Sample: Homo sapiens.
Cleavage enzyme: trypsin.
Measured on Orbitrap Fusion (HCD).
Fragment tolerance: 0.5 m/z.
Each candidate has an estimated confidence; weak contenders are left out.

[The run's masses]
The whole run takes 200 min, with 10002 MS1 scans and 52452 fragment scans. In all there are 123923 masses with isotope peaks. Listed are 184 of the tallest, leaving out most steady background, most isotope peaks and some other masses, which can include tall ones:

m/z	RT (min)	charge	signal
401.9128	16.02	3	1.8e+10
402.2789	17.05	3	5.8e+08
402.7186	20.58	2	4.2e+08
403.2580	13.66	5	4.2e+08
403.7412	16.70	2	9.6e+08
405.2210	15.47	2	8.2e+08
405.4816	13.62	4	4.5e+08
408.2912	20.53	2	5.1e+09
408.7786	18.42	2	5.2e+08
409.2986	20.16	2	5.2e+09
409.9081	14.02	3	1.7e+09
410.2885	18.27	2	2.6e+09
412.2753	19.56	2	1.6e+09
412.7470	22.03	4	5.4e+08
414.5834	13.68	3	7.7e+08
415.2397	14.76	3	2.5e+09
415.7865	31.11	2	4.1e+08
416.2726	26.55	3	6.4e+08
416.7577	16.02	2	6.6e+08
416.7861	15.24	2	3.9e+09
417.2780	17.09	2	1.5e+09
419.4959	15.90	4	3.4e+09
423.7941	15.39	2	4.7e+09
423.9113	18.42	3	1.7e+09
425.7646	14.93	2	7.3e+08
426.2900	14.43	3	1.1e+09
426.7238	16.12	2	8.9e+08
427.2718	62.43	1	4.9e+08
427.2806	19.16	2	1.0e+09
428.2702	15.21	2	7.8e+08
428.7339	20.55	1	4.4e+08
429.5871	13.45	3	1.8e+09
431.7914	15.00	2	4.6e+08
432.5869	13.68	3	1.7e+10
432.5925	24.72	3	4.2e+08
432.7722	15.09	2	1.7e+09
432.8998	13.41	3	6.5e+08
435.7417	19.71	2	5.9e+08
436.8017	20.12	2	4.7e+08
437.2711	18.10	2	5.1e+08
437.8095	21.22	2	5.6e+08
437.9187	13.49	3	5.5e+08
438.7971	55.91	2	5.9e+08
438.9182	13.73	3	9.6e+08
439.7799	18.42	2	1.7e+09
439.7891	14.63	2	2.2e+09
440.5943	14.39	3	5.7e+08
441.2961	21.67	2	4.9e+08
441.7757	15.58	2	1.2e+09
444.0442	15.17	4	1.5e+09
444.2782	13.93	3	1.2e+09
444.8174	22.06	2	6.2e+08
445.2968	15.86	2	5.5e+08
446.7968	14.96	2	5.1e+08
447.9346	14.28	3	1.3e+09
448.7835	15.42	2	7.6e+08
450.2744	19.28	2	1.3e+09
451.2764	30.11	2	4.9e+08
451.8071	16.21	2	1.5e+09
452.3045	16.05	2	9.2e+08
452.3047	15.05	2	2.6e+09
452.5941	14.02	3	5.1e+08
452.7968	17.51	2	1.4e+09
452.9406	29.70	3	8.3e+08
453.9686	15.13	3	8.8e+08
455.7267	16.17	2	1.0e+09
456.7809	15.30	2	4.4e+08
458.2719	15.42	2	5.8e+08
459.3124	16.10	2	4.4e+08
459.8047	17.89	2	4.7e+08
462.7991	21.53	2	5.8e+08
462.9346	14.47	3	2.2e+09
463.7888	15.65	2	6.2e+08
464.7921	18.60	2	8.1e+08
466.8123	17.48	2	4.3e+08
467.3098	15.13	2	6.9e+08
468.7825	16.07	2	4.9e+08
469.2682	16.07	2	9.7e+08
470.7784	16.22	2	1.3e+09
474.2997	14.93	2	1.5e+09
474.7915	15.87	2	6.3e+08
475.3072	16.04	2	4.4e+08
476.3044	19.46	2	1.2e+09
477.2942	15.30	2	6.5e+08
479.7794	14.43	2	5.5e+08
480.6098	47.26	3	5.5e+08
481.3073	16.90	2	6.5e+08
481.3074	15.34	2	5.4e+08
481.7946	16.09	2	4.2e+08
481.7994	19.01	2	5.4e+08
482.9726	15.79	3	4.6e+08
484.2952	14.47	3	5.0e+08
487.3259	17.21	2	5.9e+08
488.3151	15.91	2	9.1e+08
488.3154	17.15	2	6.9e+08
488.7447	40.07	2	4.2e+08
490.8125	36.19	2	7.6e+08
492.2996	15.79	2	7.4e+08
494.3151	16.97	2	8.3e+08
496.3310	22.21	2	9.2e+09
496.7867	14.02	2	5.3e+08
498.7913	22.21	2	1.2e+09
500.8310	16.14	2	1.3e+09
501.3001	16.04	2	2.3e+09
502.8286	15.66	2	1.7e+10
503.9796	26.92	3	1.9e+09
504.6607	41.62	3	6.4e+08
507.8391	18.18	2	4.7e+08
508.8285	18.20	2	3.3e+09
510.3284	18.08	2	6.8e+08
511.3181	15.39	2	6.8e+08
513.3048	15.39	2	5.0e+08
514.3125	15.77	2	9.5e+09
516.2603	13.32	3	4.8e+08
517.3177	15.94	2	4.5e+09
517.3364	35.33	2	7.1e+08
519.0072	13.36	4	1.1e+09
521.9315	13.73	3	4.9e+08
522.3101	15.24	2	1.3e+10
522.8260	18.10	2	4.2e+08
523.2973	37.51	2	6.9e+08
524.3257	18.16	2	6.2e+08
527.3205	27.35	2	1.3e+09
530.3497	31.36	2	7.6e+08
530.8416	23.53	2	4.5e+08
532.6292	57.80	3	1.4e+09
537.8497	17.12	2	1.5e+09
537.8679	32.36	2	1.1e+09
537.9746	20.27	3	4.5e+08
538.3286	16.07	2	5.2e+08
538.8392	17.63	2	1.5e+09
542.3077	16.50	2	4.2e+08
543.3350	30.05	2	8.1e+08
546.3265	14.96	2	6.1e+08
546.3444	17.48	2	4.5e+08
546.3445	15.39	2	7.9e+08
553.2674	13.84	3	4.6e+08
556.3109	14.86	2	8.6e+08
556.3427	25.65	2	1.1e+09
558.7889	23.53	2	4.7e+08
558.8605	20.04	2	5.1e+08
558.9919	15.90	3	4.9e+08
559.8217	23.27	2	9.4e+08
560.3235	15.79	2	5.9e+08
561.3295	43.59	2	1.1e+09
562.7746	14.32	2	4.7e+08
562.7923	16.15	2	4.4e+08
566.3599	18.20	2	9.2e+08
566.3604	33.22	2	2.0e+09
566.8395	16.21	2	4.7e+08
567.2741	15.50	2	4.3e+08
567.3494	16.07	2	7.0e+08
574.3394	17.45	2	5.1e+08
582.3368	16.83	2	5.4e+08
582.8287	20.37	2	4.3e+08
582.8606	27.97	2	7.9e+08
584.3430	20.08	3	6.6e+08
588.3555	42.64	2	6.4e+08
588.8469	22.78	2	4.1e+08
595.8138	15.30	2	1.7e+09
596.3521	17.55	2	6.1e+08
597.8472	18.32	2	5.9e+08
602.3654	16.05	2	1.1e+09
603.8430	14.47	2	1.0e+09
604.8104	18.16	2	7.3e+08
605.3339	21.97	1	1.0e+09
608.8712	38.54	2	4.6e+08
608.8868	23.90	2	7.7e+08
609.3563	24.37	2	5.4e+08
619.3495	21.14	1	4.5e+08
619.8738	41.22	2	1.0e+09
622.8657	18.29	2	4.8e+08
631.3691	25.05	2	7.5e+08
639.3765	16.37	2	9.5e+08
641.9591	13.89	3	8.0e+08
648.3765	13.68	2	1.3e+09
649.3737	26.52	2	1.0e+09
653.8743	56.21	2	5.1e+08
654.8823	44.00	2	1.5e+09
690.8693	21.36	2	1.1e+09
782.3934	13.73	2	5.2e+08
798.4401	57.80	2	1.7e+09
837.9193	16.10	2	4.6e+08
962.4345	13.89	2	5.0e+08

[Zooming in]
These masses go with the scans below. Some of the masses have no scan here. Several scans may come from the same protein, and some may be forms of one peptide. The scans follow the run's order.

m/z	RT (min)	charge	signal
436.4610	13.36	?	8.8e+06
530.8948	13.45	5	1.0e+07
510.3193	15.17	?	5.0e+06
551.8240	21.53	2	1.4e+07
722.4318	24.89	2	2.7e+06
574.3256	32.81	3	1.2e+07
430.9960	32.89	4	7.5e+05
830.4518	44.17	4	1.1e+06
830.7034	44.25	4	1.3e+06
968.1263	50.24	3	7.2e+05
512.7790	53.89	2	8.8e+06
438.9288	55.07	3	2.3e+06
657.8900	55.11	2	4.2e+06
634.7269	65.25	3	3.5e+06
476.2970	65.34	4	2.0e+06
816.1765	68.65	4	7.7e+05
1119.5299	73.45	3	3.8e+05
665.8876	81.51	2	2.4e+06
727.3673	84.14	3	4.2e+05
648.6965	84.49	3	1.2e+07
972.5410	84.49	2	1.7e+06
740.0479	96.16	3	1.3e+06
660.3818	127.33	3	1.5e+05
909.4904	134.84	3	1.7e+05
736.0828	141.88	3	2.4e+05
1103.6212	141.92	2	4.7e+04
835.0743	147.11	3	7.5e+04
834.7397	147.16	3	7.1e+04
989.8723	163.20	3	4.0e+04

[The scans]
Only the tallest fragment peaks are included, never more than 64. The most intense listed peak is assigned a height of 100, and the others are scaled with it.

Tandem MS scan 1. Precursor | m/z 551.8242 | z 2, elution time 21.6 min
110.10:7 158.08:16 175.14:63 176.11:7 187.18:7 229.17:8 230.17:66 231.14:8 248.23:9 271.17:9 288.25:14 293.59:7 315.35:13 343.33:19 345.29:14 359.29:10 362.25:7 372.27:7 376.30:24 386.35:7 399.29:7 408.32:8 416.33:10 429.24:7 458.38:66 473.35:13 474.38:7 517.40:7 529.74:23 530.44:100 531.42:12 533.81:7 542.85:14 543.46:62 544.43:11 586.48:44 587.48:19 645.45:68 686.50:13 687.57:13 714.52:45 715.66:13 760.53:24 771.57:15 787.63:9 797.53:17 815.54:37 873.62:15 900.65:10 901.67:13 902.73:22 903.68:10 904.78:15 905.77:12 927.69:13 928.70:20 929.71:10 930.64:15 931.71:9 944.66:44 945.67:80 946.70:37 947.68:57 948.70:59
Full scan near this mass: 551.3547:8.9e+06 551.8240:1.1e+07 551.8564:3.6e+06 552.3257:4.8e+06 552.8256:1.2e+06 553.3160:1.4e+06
Likeliest peptide: [+229.1629]-LDQQTLR - 98%
Fragment assignments: 175.14 y1; 288.25 y2; 517.40 y4; 645.45 y5; 760.53 y6; 343.33 b1; 458.38 b2; 586.48 b3; 714.52 b4; 815.54 b5; 928.70 b6; 372.27 y3-NH3; 797.53 b5-H2O; 315.35 a1; 686.50 a4; 900.65 a6; 542.85 p-H2O 2+; 587.48 b3 isotope; 715.66 b4 isotope; 929.71 b6 isotope

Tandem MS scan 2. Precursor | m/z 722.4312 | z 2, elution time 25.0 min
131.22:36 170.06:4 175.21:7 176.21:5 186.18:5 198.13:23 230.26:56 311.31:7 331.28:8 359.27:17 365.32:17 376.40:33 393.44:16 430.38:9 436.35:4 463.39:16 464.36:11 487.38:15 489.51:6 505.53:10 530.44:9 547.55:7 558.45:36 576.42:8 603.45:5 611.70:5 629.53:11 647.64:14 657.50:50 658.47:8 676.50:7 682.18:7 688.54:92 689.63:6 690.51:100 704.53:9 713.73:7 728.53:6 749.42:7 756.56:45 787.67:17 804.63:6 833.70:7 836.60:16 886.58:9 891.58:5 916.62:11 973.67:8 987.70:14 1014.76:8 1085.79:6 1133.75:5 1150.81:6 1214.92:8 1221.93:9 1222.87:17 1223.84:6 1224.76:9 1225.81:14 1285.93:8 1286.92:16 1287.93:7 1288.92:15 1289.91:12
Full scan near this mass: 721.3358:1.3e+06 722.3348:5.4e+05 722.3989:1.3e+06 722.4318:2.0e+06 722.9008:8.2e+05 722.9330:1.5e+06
Likeliest peptide: [+229.1629]-EAGAVVPQSK[+229.1629] - 99%
Fragment assignments: 376.40 y1; 463.39 y2; 688.54 y4; 787.67 y5; 886.58 y6; 1014.76 y8; 1085.79 y9; 359.27 b1; 430.38 b2; 487.38 b3; 558.45 b4; 657.50 b5; 756.56 b6; 331.28 a1; 530.44 a4; 629.53 a5; 728.53 a6; 713.73 p-H2O 2+; 658.47 b5 isotope; 689.63 y4 isotope

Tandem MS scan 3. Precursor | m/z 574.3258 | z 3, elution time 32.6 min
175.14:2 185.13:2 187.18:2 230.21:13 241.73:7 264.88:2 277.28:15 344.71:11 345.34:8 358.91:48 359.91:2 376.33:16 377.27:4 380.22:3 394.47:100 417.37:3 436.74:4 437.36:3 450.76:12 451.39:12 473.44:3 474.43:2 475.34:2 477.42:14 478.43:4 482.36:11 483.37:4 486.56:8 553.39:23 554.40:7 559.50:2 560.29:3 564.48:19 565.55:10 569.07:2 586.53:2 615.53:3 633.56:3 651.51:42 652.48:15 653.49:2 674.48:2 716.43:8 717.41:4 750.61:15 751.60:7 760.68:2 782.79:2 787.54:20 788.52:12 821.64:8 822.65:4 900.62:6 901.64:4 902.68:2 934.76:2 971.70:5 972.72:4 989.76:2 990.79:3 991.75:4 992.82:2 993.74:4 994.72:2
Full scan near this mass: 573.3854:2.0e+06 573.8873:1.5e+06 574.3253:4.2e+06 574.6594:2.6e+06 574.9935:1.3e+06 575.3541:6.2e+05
Likeliest peptide: [+229.1629]-DHAYALAVSSTK[+229.1629] - 99%
Fragment assignments: 376.33 y1; 477.42 y2; 564.48 y3; 651.51 y4; 750.61 y5; 821.64 y6; 934.76 y7; 345.34 b1; 482.36 b2; 241.73 b2 2+; 553.39 b3; 277.28 b3 2+; 716.43 b4; 358.91 b4 2+; 787.54 b5; 394.47 b5 2+; 900.62 b6; 450.76 b6 2+; 971.70 b7; 486.56 b7 2+; 633.56 y4-H2O; 377.27 y1 isotope; 478.43 y2 isotope; 483.37 b2 isotope; 554.40 b3 isotope; 652.48 y4 isotope; 717.41 b4 isotope; 751.60 y5 isotope; 788.52 b5 isotope; 822.65 y6 isotope; 901.64 b6 isotope

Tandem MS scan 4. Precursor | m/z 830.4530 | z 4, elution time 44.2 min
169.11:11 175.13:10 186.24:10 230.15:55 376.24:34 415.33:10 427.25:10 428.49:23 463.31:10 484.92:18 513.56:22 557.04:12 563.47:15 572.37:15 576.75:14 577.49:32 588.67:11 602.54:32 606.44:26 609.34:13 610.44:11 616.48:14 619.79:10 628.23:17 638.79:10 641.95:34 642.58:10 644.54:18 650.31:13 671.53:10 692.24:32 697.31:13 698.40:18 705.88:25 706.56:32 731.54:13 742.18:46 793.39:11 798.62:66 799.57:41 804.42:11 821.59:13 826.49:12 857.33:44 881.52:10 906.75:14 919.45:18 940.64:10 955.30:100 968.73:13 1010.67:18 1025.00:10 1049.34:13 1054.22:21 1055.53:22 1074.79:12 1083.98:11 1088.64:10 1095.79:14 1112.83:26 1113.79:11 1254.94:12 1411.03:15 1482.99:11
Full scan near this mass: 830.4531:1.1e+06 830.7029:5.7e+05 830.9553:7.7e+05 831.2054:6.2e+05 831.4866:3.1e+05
Likeliest peptide: [+229.1629]-GK[+229.1629]PNIGQEQPVDDAAEVPQREPEK[+229.1629] - 99%
Fragment assignments: 376.24 y1; 602.54 y3; 731.54 y4; 1112.83 y7; 557.04 y7 2+; 606.44 y8 2+; 1482.99 y11; 742.18 y11 2+; 857.33 y13 2+; 955.30 y15 2+; 1083.98 y17 2+; 644.54 b2; 428.49 b4 2+; 968.73 b5; 484.92 b5 2+; 513.56 b6 2+; 577.49 b7 2+; 641.95 b8 2+; 1411.03 b9; 804.42 b11 2+; 919.45 b13 2+; 1074.79 y17-H2O 2+; 616.48 a2; 906.75 y14 2+ or b21 3+; 1113.79 y7 isotope

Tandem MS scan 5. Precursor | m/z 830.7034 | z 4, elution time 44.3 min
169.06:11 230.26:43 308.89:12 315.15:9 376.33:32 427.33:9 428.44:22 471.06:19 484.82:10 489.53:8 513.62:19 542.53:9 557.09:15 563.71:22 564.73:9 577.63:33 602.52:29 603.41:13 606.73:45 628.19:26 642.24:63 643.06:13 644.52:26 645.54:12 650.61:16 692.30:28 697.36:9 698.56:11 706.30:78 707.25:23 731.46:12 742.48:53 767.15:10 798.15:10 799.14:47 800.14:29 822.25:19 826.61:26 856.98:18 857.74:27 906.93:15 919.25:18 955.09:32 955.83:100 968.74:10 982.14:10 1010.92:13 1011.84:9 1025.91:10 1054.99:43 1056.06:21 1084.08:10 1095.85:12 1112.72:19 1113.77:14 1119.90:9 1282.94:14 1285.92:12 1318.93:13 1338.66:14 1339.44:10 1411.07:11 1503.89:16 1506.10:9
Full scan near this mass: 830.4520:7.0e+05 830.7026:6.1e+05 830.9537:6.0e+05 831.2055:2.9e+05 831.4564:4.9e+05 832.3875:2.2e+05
Likeliest peptide: [+229.1629]-GK[+229.1629]PNIGQEQPVDDAAEVPQREPEK[+229.1629] selected as M+1 - 80%; alternatively [+229.1629]-GK[+229.1629]PNIGQEQPVDDAAEVPQ[+0.9840]REPEK[+229.1629] - 5%
Fragment assignments (top candidate): 376.33 y1; 602.52 y3; 731.46 y4; 1112.72 y7; 557.09 y7 2+; 606.73 y8 2+; 799.14 y12 2+; 856.98 y13 2+; 822.25 y20 3+; 1338.66 y22 2+; 644.52 b2; 428.44 b4 2+; 968.74 b5; 484.82 b5 2+; 513.62 b6 2+; 577.63 b7 2+; 1282.94 b8; 642.24 b8 2+; 919.25 b13 2+; 1054.99 b16 2+; 1285.92 b20-H2O 2+; 706.30 b9 2+ or y10 2+; 906.93 y14 2+ or b21 3+; 603.41 y3 isotope; 645.54 b2 isotope; 1113.77 y7 isotope

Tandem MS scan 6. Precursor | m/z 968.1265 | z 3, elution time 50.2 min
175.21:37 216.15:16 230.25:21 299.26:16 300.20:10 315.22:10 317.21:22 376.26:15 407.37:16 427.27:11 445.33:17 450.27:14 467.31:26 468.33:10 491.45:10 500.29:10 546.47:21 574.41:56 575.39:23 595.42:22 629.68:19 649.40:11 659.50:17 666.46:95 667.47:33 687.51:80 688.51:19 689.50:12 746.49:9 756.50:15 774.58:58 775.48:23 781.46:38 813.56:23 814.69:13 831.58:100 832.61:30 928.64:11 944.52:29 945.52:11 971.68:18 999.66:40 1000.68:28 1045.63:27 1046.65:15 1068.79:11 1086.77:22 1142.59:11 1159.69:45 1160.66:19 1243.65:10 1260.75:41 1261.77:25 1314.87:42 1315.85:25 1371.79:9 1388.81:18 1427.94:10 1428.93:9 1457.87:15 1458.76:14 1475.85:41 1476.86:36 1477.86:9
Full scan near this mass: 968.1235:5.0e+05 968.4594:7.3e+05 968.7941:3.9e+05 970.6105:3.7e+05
Likeliest peptide: [+229.1629]-SQELSGPASNGGISQTNTYDAQYER - 99%
Fragment assignments: 175.21 y1; 467.31 y3; 595.42 y4; 666.46 y5; 781.46 y6; 944.52 y7; 1045.63 y8; 1159.69 y9; 1260.75 y10; 1388.81 y11; 1475.85 y12; 317.21 b1; 445.33 b2; 574.41 b3; 687.51 b4; 774.58 b5; 831.58 b6; 928.64 b7; 999.66 b8; 1086.77 b9; 1314.87 b12; 1427.94 b13; 1142.59 y9-NH3; 1243.65 y10-NH3; 1371.79 y11-NH3; 756.50 b5-H2O; 546.47 a3; 659.50 a4; 468.33 y3 isotope; 575.39 b3 isotope; 667.47 y5 isotope; 688.51 b4 isotope; 775.48 b5 isotope; 832.61 b6 isotope; 945.52 y7 isotope; 1000.68 b8 isotope; 1046.65 y8 isotope; 1160.66 y9 isotope; 1261.77 y10 isotope; 1315.85 b12 isotope; 1428.93 b13 isotope; 1476.86 y12 isotope

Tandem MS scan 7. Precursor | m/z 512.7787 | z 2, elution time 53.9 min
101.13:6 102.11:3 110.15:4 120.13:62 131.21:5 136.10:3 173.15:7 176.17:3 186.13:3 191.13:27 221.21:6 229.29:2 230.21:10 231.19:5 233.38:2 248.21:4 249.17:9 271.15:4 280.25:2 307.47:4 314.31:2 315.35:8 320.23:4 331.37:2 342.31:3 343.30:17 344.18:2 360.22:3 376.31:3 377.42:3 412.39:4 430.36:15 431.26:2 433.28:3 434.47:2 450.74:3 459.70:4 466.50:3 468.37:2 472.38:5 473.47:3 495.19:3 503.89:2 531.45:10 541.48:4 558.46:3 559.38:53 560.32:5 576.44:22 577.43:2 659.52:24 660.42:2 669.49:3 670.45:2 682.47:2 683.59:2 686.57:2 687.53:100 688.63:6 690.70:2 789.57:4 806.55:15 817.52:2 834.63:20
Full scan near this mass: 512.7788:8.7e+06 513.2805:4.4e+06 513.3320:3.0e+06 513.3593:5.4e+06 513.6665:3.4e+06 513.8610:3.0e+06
Likeliest peptide: [+229.1629]-ISEQFTA - 95%
Fragment assignments: 191.13 y2; 343.30 b1; 430.36 b2; 559.38 b3; 687.53 b4; 834.63 b5; 173.15 y2-H2O; 320.23 y3-H2O; 412.39 b2-H2O; 541.48 b3-H2O; 669.49 b4-H2O; 817.52 b5-NH3; 315.35 a1; 531.45 a3; 659.52 a4; 806.55 a5; 120.13 immonium F; 431.26 b2 isotope; 560.32 b3 isotope; 688.63 b4 isotope

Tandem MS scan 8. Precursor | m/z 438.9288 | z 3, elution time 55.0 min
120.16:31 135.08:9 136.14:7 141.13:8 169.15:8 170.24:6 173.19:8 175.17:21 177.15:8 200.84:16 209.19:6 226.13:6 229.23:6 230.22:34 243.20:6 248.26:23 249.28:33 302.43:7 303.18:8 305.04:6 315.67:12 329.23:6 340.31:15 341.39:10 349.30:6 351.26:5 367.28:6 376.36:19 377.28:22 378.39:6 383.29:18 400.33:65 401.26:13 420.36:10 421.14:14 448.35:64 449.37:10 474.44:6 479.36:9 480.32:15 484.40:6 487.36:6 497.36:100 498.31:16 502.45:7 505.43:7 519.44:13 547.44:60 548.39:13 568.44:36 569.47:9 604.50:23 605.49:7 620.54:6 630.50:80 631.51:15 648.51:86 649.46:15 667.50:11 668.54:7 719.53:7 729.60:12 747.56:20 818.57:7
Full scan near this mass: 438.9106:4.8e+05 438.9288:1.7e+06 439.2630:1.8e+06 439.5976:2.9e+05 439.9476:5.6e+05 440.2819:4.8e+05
Likeliest peptide: [+229.1629]-FAVTVAPPGAR - 99%
Fragment assignments: 175.17 y1; 303.18 y3; 400.33 y4; 200.84 y4 2+; 497.36 y5; 249.28 y5 2+; 568.44 y6; 667.50 y7; 377.28 b1; 448.35 b2; 547.44 b3; 648.51 b4; 747.56 b5; 818.57 b6; 229.23 y2-NH3; 383.29 y4-NH3; 480.32 y5-NH3; 630.50 b4-H2O; 349.30 a1; 420.36 a2; 519.44 a3; 120.16 immonium F; 378.39 b1 isotope; 401.26 y4 isotope; 449.37 b2 isotope; 498.31 y5 isotope; 548.39 b3 isotope; 569.47 y6 isotope; 631.51 b4-H2O isotope; 649.46 b4 isotope

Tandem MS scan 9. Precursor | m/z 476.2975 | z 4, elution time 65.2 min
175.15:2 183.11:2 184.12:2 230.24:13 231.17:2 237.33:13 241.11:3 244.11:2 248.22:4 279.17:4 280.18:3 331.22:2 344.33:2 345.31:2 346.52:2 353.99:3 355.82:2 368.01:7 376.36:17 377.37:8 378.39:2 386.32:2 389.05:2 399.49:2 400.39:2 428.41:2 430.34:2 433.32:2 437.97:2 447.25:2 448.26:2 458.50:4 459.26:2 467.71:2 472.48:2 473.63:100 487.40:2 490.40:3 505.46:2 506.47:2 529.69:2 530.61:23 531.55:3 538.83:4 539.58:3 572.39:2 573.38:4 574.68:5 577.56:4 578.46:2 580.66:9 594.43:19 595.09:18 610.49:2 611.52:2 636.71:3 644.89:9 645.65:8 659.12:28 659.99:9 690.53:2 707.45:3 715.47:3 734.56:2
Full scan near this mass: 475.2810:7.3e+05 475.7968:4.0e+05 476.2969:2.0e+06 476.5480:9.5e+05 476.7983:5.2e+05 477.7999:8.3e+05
Likeliest peptide: [+229.1629]-FK[+229.1629]PDIQEIPK[+229.1629] - 98%
Fragment assignments: 376.36 y1; 473.63 y2; 237.33 y2 2+; 530.61 b5 2+; 594.43 b6 2+; 659.12 b7 2+

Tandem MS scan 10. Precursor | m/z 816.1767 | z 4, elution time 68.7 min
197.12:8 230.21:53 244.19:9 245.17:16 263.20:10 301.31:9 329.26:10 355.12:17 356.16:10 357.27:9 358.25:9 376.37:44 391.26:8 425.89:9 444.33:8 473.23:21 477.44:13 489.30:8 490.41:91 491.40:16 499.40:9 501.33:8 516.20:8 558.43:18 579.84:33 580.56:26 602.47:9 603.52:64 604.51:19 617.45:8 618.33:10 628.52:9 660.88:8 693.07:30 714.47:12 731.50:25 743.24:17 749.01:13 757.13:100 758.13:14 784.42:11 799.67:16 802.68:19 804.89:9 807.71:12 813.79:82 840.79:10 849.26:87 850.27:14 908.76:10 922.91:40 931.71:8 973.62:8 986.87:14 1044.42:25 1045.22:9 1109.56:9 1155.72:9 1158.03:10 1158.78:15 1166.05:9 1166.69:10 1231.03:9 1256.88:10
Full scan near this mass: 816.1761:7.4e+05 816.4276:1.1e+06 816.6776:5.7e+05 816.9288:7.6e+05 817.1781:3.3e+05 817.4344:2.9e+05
Likeliest peptide: [+229.1629]-VNDNK[+229.1629]EPEQIAFQDEDEAQLNK[+229.1629] - 99%
Fragment assignments: 376.37 y1; 490.41 y2; 603.52 y3; 731.50 y4; 802.68 y5; 931.71 y6; 329.26 b1; 558.43 b3; 1158.78 b6; 579.84 b6 2+; 628.52 b7 2+; 693.07 b8 2+; 757.13 b9 2+; 813.79 b10 2+; 849.26 b11 2+; 922.91 b12 2+; 986.87 b13 2+; 1044.42 b14 2+; 1166.05 b16 2+; 1231.03 b17 2+; 301.31 a1; 491.40 y2 isotope; 604.51 y3 isotope

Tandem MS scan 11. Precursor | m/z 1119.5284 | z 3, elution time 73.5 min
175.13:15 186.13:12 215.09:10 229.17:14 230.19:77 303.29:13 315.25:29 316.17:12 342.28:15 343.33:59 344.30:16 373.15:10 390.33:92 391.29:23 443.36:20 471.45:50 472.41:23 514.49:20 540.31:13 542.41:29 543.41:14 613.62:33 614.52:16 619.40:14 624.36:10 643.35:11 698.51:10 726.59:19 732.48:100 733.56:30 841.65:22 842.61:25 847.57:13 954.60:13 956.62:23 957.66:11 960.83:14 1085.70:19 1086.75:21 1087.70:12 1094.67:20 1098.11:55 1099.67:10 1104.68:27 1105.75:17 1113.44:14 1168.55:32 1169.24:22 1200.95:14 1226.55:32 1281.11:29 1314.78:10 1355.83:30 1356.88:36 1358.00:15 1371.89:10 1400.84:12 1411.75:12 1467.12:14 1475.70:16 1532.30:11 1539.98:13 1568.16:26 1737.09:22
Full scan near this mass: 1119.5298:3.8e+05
Likeliest peptide: [+229.1629]-LQAALDDEEAGGRPAMEPGN[+0.9840]GSLDLGGDSAGR - 95%
Fragment assignments: 175.13 y1; 303.29 y3; 390.33 y4; 619.40 y7; 732.48 y8; 847.57 y9; 1104.68 y12; 343.33 b1; 471.45 b2; 542.41 b3; 613.62 b4; 726.59 b5; 841.65 b6; 956.62 b7; 1085.70 b8; 443.36 a2; 514.49 a3; 1314.78 a11; 391.29 y4 isotope; 543.41 b3 isotope; 614.52 b4 isotope; 733.56 y8 isotope; 957.66 b7 isotope; 1105.75 y12 isotope

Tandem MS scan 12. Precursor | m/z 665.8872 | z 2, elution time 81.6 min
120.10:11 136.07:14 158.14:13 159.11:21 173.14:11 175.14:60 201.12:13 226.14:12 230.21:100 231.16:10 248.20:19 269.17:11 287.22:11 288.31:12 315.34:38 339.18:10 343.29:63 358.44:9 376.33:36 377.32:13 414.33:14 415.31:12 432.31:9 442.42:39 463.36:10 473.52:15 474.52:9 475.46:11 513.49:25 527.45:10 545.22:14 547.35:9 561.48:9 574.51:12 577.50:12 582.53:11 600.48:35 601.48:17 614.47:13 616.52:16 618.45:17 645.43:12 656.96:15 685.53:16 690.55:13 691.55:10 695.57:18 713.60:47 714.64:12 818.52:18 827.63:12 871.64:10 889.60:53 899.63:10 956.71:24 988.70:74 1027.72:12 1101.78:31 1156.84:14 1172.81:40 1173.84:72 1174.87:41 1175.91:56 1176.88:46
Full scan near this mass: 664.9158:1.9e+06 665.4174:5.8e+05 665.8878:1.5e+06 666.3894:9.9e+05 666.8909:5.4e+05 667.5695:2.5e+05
Likeliest peptide: [+229.1629]-LVASLWGAER - 99%
Fragment assignments: 175.14 y1; 432.31 y4; 618.45 y5; 818.52 y7; 889.60 y8; 988.70 y9; 343.29 b1; 442.42 b2; 513.49 b3; 600.48 b4; 713.60 b5; 899.63 b6; 956.71 b7; 1027.72 b8; 1156.84 b9; 287.22 y2-NH3; 582.53 b4-H2O; 695.57 b5-H2O; 315.34 a1; 414.33 y4-H2O or a2; 871.64 a6 or y8-H2O; 656.96 p-H2O 2+; 159.11 immonium W; 601.48 b4 isotope; 714.64 b5 isotope

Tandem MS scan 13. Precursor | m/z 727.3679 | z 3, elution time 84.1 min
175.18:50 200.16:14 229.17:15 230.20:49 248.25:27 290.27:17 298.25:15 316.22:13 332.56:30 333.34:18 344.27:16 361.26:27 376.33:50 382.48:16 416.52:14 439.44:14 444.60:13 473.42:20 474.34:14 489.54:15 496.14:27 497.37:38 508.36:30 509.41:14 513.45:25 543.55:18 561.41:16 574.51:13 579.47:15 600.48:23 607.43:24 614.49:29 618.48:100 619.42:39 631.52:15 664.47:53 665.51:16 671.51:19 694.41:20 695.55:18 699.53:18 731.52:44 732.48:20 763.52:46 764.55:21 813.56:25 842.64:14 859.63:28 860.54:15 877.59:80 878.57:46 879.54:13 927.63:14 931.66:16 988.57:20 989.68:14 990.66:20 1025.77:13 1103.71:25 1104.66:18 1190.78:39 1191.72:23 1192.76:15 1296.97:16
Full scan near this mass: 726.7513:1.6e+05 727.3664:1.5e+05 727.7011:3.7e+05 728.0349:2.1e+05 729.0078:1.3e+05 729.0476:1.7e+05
Likeliest peptide: [+229.1629]-MM[+15.9949]VGVNISDEQLGSIADR - 60%; alternatively [+229.1629]-M[+15.9949]MVGVNISDEQLGSIADR - 40%
The site of the modification is ambiguous.
Fragment assignments (top candidate): 175.18 y1; 290.27 y2; 361.26 y3; 474.34 y4; 561.41 y5; 618.48 y6; 731.52 y7; 859.63 y8; 988.57 y9; 1103.71 y10; 1190.78 y11; 508.36 b2; 607.43 b3; 664.47 b4; 763.52 b5; 877.59 b6; 990.66 b7; 344.27 y3-NH3; 579.47 a3; 509.41 b2 isotope; 619.42 y6 isotope; 665.51 b4 isotope; 732.48 y7 isotope; 764.55 b5 isotope; 878.57 b6 isotope; 989.68 y9 isotope; 1104.66 y10 isotope; 1191.72 y11 isotope

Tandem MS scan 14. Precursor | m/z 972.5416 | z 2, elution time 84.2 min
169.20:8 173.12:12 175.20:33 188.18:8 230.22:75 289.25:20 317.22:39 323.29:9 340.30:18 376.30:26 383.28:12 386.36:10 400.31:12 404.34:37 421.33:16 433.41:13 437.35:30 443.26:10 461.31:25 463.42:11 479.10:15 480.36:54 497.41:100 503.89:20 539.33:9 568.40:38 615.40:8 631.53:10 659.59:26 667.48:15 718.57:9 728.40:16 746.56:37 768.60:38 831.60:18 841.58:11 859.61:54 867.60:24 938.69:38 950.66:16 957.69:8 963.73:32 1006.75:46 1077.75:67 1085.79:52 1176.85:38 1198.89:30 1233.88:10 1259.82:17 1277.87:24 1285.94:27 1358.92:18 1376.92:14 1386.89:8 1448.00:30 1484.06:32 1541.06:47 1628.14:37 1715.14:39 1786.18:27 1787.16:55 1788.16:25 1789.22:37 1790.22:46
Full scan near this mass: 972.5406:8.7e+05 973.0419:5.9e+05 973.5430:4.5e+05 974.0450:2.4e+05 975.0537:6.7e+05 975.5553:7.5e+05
Relative to scan 8, this peptide measures about 629.30 Da heavier. Shared peaks include scan 8's y1, y4, y5, y6 and y7. Shifted by that mass: that scan's b1 to 1006.75 (b8 here), b2 to 1077.75 (b9 here), b3 to 1176.85 (b10 here), b4 to 1277.87 (b11 here), b5 to 1376.92 (b12 here).
Likeliest peptide: [+229.1629]-SSGPTSLFAVTVAPPGAR - 99%
Fragment assignments: 175.20 y1; 400.31 y4; 497.41 y5; 568.40 y6; 667.48 y7; 768.60 y8; 867.60 y9; 938.69 y10; 1085.79 y11; 1198.89 y12; 1285.94 y13; 1386.89 y14; 1484.06 y15; 1541.06 y16; 1628.14 y17; 317.22 b1; 404.34 b2; 461.31 b3; 659.59 b5; 746.56 b6; 859.61 b7; 1006.75 b8; 1077.75 b9; 1176.85 b10; 1277.87 b11; 1376.92 b12; 1448.00 b13; 383.28 y4-NH3; 386.36 b2-H2O; 443.26 b3-H2O; 728.40 b6-H2O; 841.58 b7-H2O; 1259.82 b11-H2O; 1358.92 b12-H2O; 289.25 a1; 376.30 a2; 433.41 a3; 631.53 a5; 718.57 a6; 831.60 a7; 963.73 p-H2O 2+

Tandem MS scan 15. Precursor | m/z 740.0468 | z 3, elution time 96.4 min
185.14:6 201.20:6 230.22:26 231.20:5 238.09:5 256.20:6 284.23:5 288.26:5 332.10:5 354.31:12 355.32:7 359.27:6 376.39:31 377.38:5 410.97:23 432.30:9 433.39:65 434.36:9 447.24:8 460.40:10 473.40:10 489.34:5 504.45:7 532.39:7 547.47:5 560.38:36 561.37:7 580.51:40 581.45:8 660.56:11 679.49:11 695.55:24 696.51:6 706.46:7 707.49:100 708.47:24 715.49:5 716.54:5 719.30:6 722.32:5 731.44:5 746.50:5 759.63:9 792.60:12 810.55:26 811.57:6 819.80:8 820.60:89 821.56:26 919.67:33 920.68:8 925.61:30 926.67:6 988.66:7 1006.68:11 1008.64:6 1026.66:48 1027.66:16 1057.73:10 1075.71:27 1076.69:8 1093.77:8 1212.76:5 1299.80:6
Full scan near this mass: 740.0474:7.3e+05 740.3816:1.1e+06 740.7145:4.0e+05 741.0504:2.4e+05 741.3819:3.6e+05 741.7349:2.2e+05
Likeliest peptide: [+229.1629]-DSQFLVSSVTDDDFGK[+229.1629] - 99%
Fragment assignments: 376.39 y1; 433.39 y2; 580.51 y3; 695.55 y4; 810.55 y5; 925.61 y6; 1026.66 y7; 1212.76 y9; 1299.80 y10; 432.30 b2; 560.38 b3; 707.49 b4; 354.31 b4 2+; 820.60 b5; 410.97 b5 2+; 919.67 b6; 460.40 b6 2+; 1006.68 b7; 1093.77 b8; 547.47 b8 2+; 1008.64 y7-H2O; 988.66 b7-H2O; 1075.71 b8-H2O; 532.39 a3; 679.49 a4; 792.60 a5 or y5-H2O; 377.38 y1 isotope; 434.36 y2 isotope; 561.37 b3 isotope; 581.45 y3 isotope; 696.51 y4 isotope; 708.47 b4 isotope; 811.57 y5 isotope; 821.56 b5 isotope; 920.68 b6 isotope; 926.67 y6 isotope; 1027.66 y7 isotope; 1076.69 b8-H2O isotope

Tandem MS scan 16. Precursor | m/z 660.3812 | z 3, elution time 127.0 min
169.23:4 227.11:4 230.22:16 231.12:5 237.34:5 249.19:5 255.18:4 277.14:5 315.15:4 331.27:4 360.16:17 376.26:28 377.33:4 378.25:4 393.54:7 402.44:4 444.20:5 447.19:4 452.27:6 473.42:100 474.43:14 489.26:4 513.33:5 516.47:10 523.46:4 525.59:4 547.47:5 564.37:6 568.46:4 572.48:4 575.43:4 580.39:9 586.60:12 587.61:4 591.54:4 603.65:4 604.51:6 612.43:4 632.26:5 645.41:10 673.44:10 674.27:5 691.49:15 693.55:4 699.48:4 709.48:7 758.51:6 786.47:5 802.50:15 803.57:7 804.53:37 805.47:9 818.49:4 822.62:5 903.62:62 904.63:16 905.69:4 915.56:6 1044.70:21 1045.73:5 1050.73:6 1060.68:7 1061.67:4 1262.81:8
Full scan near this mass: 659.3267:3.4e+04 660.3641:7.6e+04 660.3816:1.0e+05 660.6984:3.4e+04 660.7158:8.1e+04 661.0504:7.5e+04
Likeliest peptide: [+229.1629]-C[+57.0215]VDSLVFETLIPK[+229.1629] - 99%
Fragment assignments: 376.26 y1; 473.42 y2; 237.34 y2 2+; 586.60 y3; 604.51 b3; 691.49 b4; 804.53 b5; 903.62 b6; 1050.73 b7; 802.50 b12 2+; 673.44 b4-H2O; 377.33 y1 isotope; 474.43 y2 isotope; 587.61 y3 isotope; 674.27 b4-H2O isotope; 805.47 b5 isotope; 904.63 b6 isotope

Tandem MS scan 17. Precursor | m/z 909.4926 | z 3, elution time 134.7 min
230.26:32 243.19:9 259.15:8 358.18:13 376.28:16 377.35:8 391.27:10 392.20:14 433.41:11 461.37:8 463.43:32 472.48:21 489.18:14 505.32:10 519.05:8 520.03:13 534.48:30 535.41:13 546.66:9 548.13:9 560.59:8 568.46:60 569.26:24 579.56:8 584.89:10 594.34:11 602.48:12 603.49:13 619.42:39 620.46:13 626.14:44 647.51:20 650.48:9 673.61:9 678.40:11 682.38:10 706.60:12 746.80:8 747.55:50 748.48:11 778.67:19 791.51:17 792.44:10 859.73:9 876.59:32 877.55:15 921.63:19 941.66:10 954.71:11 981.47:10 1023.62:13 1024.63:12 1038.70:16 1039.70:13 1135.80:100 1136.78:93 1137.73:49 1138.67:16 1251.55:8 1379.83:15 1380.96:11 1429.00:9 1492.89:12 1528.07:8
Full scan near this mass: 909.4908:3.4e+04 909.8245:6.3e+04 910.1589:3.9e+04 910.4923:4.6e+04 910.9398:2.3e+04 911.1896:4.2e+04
Likeliest peptide: [+229.1629]-ELFQEM[+15.9949]NIELVPPYMIASK[+229.1629] - 99%
Fragment assignments: 376.28 y1; 463.43 y2; 534.48 y3; 647.51 y4; 778.67 y5; 941.66 y6; 1038.70 y7; 520.03 y7 2+; 1135.80 y8; 568.46 y8 2+; 472.48 b2; 619.42 b3; 747.55 b4; 876.59 b5; 1023.62 b6; 626.14 b8 2+; 1379.83 b9; 1492.89 b10; 535.41 y3 isotope; 620.46 b3 isotope; 748.48 b4 isotope; 877.55 b5 isotope; 1039.70 y7 isotope; 1380.96 b9 isotope

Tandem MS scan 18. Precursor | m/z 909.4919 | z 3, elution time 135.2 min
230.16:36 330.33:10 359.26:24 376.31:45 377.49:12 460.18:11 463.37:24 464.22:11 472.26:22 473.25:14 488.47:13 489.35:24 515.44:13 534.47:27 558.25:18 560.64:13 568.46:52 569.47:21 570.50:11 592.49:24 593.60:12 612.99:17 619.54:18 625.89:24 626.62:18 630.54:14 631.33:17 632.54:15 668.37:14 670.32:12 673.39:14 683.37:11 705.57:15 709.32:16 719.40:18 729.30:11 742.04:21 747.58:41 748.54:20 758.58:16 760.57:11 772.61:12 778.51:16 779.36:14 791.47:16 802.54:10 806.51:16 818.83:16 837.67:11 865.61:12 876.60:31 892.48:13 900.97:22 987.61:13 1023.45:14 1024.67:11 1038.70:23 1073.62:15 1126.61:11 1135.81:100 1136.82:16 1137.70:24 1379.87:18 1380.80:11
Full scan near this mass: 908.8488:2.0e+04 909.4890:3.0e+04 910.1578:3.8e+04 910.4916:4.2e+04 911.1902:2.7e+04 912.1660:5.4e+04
The same precursor as scan 17. Recurring here: scan 17's b9, y1, y2, y3, y5, y7, y8 and y8 2+.
Likeliest peptide: [+229.1629]-ELFQEM[+15.9949]NIELVPPYMIASK[+229.1629] - 99%
Fragment assignments: 376.31 y1; 463.37 y2; 534.47 y3; 778.51 y5; 1038.70 y7; 1135.81 y8; 568.46 y8 2+; 359.26 b1; 472.26 b2; 619.54 b3; 747.58 b4; 876.60 b5; 1023.45 b6; 1137.70 b7; 1379.87 b9; 630.54 y4-NH3; 760.57 y5-H2O; 377.49 y1 isotope; 748.54 b4 isotope; 1136.82 y8 isotope; 1380.80 b9 isotope

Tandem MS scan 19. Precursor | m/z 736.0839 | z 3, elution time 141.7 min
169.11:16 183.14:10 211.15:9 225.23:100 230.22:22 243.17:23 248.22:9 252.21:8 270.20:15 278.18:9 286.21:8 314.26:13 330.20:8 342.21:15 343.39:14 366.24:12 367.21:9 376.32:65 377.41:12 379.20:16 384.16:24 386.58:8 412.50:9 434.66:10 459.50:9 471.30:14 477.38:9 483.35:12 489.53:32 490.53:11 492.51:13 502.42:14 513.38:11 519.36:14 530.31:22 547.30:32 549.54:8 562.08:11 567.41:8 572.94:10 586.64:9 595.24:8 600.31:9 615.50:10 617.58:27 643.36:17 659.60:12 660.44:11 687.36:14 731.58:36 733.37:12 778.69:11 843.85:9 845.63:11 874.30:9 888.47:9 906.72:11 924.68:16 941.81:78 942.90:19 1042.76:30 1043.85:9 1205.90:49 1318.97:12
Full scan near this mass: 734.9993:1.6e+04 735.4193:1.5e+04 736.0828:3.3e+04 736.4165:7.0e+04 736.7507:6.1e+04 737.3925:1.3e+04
Likeliest peptide: [+42.0106]-SLVPATNYIYTPLNQLK[+229.1629] - 99%
Fragment assignments: 376.32 y1; 489.53 y2; 617.58 y3; 731.58 y4; 941.81 y6; 1042.76 y7; 1205.90 y8; 1318.97 y9; 243.17 b2; 342.21 b3; 888.47 b8; 225.23 b2-H2O; 314.26 a3; 492.51 b9-H2O 2+ or b5-H2O; 377.41 y1 isotope; 490.53 y2 isotope; 942.90 y6 isotope; 1043.85 y7 isotope

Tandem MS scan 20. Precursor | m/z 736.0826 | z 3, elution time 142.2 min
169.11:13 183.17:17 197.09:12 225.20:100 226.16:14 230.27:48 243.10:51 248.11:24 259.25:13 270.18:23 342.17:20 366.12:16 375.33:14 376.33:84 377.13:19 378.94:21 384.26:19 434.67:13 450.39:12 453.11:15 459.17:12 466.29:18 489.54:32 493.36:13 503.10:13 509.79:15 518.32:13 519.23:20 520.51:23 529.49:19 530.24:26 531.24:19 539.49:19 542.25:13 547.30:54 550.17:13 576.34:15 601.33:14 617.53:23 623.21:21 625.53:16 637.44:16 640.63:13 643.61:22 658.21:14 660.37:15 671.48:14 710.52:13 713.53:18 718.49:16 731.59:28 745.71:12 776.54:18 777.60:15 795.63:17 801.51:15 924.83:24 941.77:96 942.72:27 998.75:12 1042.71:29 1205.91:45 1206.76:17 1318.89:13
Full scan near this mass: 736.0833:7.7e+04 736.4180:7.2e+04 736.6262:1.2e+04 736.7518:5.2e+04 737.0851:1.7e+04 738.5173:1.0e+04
The same precursor as scan 19. Shared peaks include scan 19's y1, y2, y3, y4, y6, y7, y8 and y9.
Likeliest peptide: [+42.0106]-SLVPATNYIYTPLNQLK[+229.1629] - 99%
Fragment assignments: 376.33 y1; 489.54 y2; 617.53 y3; 731.59 y4; 941.77 y6; 1042.71 y7; 1205.91 y8; 1318.89 y9; 660.37 y9 2+; 243.10 b2; 342.17 b3; 795.63 b14 2+; 713.53 y4-H2O; 225.20 b2-H2O; 377.13 y1 isotope; 942.72 y6 isotope; 1206.76 y8 isotope

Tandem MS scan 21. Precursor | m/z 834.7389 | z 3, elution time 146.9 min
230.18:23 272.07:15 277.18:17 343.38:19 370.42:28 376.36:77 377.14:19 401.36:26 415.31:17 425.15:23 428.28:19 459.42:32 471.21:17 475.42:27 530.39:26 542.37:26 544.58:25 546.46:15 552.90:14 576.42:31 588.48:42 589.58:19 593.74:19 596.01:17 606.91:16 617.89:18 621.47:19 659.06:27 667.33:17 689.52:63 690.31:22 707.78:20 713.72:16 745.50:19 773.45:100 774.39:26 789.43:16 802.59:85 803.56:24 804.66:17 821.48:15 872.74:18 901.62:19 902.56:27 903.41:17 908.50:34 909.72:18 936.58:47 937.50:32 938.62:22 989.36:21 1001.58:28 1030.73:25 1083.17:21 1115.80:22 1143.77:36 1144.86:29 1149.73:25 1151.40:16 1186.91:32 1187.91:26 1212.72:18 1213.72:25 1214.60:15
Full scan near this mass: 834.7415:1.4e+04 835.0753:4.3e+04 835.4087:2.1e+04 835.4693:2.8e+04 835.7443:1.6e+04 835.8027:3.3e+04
Likeliest peptide: [+229.1629]-QGDENYM[+15.9949]EFLEVLTEGLNR - 99%
Fragment assignments: 459.42 y4; 588.48 y5; 689.52 y6; 802.59 y7; 901.62 y8; 1030.73 y9; 1143.77 y10; 415.31 b2; 530.39 b3; 773.45 b5; 936.58 b6; 1212.72 b8; 745.50 a5; 589.58 y5 isotope; 774.39 b5 isotope; 803.56 y7 isotope; 937.50 b6 isotope; 1144.86 y10 isotope

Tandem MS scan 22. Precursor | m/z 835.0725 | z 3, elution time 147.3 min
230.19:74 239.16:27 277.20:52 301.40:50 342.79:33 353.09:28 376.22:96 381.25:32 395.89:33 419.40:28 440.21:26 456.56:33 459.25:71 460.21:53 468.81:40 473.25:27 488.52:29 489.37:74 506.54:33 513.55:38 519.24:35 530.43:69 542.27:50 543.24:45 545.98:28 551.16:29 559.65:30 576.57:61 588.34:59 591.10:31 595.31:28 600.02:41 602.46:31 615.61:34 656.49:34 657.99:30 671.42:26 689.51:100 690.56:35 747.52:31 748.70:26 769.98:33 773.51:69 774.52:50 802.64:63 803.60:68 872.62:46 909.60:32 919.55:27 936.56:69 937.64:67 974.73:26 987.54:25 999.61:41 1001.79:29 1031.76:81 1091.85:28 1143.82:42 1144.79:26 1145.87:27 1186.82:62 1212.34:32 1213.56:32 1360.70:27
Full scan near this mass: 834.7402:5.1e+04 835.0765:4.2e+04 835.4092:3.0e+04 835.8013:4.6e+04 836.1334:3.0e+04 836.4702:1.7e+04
Likeliest peptide: [+229.1629]-QGDENYM[+15.9949]EFLEVLTEGLNR selected as M+1 - 99%
Fragment assignments: 459.25 y4; 588.34 y5; 689.51 y6; 802.64 y7; 1143.82 y10; 530.43 b3; 773.51 b5; 936.56 b6; 919.55 b6-NH3; 671.42 b9-H2O 2+ or y6-H2O; 690.56 y6 isotope; 1144.79 y10 isotope

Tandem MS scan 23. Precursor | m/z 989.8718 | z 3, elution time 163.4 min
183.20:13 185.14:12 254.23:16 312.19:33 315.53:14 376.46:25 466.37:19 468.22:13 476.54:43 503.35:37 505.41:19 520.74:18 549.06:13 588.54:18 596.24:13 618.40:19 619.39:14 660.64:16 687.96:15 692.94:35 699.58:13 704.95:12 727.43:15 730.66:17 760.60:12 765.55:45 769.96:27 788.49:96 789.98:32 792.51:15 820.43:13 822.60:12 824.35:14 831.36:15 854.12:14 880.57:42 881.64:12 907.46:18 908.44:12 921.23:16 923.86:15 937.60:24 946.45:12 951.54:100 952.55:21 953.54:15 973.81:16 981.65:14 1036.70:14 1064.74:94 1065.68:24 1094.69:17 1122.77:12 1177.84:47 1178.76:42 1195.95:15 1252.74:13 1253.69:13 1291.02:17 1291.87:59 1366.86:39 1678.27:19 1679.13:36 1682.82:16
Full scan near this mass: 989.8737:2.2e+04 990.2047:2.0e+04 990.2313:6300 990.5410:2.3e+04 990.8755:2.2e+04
Likeliest peptide: [+229.1629]-GTDGVEYLLIPVDNGTLTDFLEK[+229.1629] - 99%
Fragment assignments: 376.46 y1; 505.41 y2; 618.40 y3; 765.55 y4; 880.57 y5; 981.65 y6; 1094.69 y7; 1252.74 y9; 1366.86 y10; 1291.02 y21 2+; 503.35 b3; 788.49 b6; 951.54 b7; 476.54 b7 2+; 1064.74 b8; 1177.84 b9; 937.60 b16 2+; 792.51 b13-H2O 2+; 1195.95 y19-H2O 2+ or y8; 881.64 y5 isotope; 1065.68 b8 isotope; 1178.76 b9 isotope; 1253.69 y9 isotope

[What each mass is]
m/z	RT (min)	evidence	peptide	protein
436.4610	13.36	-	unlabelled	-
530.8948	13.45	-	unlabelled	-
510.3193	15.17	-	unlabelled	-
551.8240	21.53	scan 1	[+229.1629]-LDQQTLR	ORC2
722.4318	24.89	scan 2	[+229.1629]-EAGAVVPQSK[+229.1629]	JPH1
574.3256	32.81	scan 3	[+229.1629]-DHAYALAVSSTK[+229.1629]	OXSM
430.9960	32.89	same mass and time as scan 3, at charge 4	[+229.1629]-DHAYALAVSSTK[+229.1629]	OXSM
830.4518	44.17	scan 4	[+229.1629]-GK[+229.1629]PNIGQEQPVDDAAEVPQREPEK[+229.1629]	OS9
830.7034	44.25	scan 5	[+229.1629]-GK[+229.1629]PNIGQEQPVDDAAEVPQREPEK[+229.1629] selected as M+1 (modification uncertain)	OS9
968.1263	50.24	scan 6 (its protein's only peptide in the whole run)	[+229.1629]-SQELSGPASNGGISQTNTYDAQYER	ANKRD13A (rests on one peptide)
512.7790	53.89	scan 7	[+229.1629]-ISEQFTA	TUBB2A (or a close relative)
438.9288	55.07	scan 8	[+229.1629]-FAVTVAPPGAR	HNRNPU
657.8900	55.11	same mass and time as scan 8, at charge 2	[+229.1629]-FAVTVAPPGAR	HNRNPU
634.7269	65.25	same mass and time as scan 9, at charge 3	[+229.1629]-FK[+229.1629]PDIQEIPK[+229.1629]	WAPL
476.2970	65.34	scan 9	[+229.1629]-FK[+229.1629]PDIQEIPK[+229.1629]	WAPL
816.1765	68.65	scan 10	[+229.1629]-VNDNK[+229.1629]EPEQIAFQDEDEAQLNK[+229.1629]	CHAF1B
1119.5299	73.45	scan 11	[+229.1629]-LQAALDDEEAGGRPAMEPGN[+0.9840]GSLDLGGDSAGR	HNRNPU
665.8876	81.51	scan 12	[+229.1629]-LVASLWGAER	WAPL
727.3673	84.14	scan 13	[+229.1629]-MM[+15.9949]VGVNISDEQLGSIADR (site uncertain)	CHP1
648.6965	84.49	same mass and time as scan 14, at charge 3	[+229.1629]-SSGPTSLFAVTVAPPGAR	HNRNPU
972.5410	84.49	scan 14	[+229.1629]-SSGPTSLFAVTVAPPGAR	HNRNPU
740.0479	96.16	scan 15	[+229.1629]-DSQFLVSSVTDDDFGK[+229.1629]	NFXL1
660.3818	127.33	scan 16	[+229.1629]-C[+57.0215]VDSLVFETLIPK[+229.1629]	NAV1
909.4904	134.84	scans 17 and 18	[+229.1629]-ELFQEM[+15.9949]NIELVPPYMIASK[+229.1629]	ACTL6A
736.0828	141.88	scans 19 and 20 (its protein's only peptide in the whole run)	[+42.0106]-SLVPATNYIYTPLNQLK[+229.1629]	POT1 (rests on one peptide)
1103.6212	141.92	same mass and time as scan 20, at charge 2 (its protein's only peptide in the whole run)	[+42.0106]-SLVPATNYIYTPLNQLK[+229.1629]	POT1 (rests on one peptide)
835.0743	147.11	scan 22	[+229.1629]-QGDENYM[+15.9949]EFLEVLTEGLNR selected as M+1	SLC12A7
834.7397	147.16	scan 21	[+229.1629]-QGDENYM[+15.9949]EFLEVLTEGLNR	SLC12A7
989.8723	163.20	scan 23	[+229.1629]-GTDGVEYLLIPVDNGTLTDFLEK[+229.1629]	ORC2

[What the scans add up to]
- Scans 1 and 23: 2 peptides of Origin recognition complex subunit 2 (ORC2, Q13416). These scans cover residues 267-273 and 550-572 of its 577 residues.
- Scans 8, 11 and 14: 3 peptides of Heterogeneous nuclear ribonucleoprotein U (HNRNPU, Q00839). These scans cover residues 38-69 and 187-204 of its 825 residues.
- Scans 9 and 12: 2 peptides of Wings apart-like protein homolog (WAPL, Q7Z5K2). These scans cover residues 51-60 and 844-853 of its 1190 residues.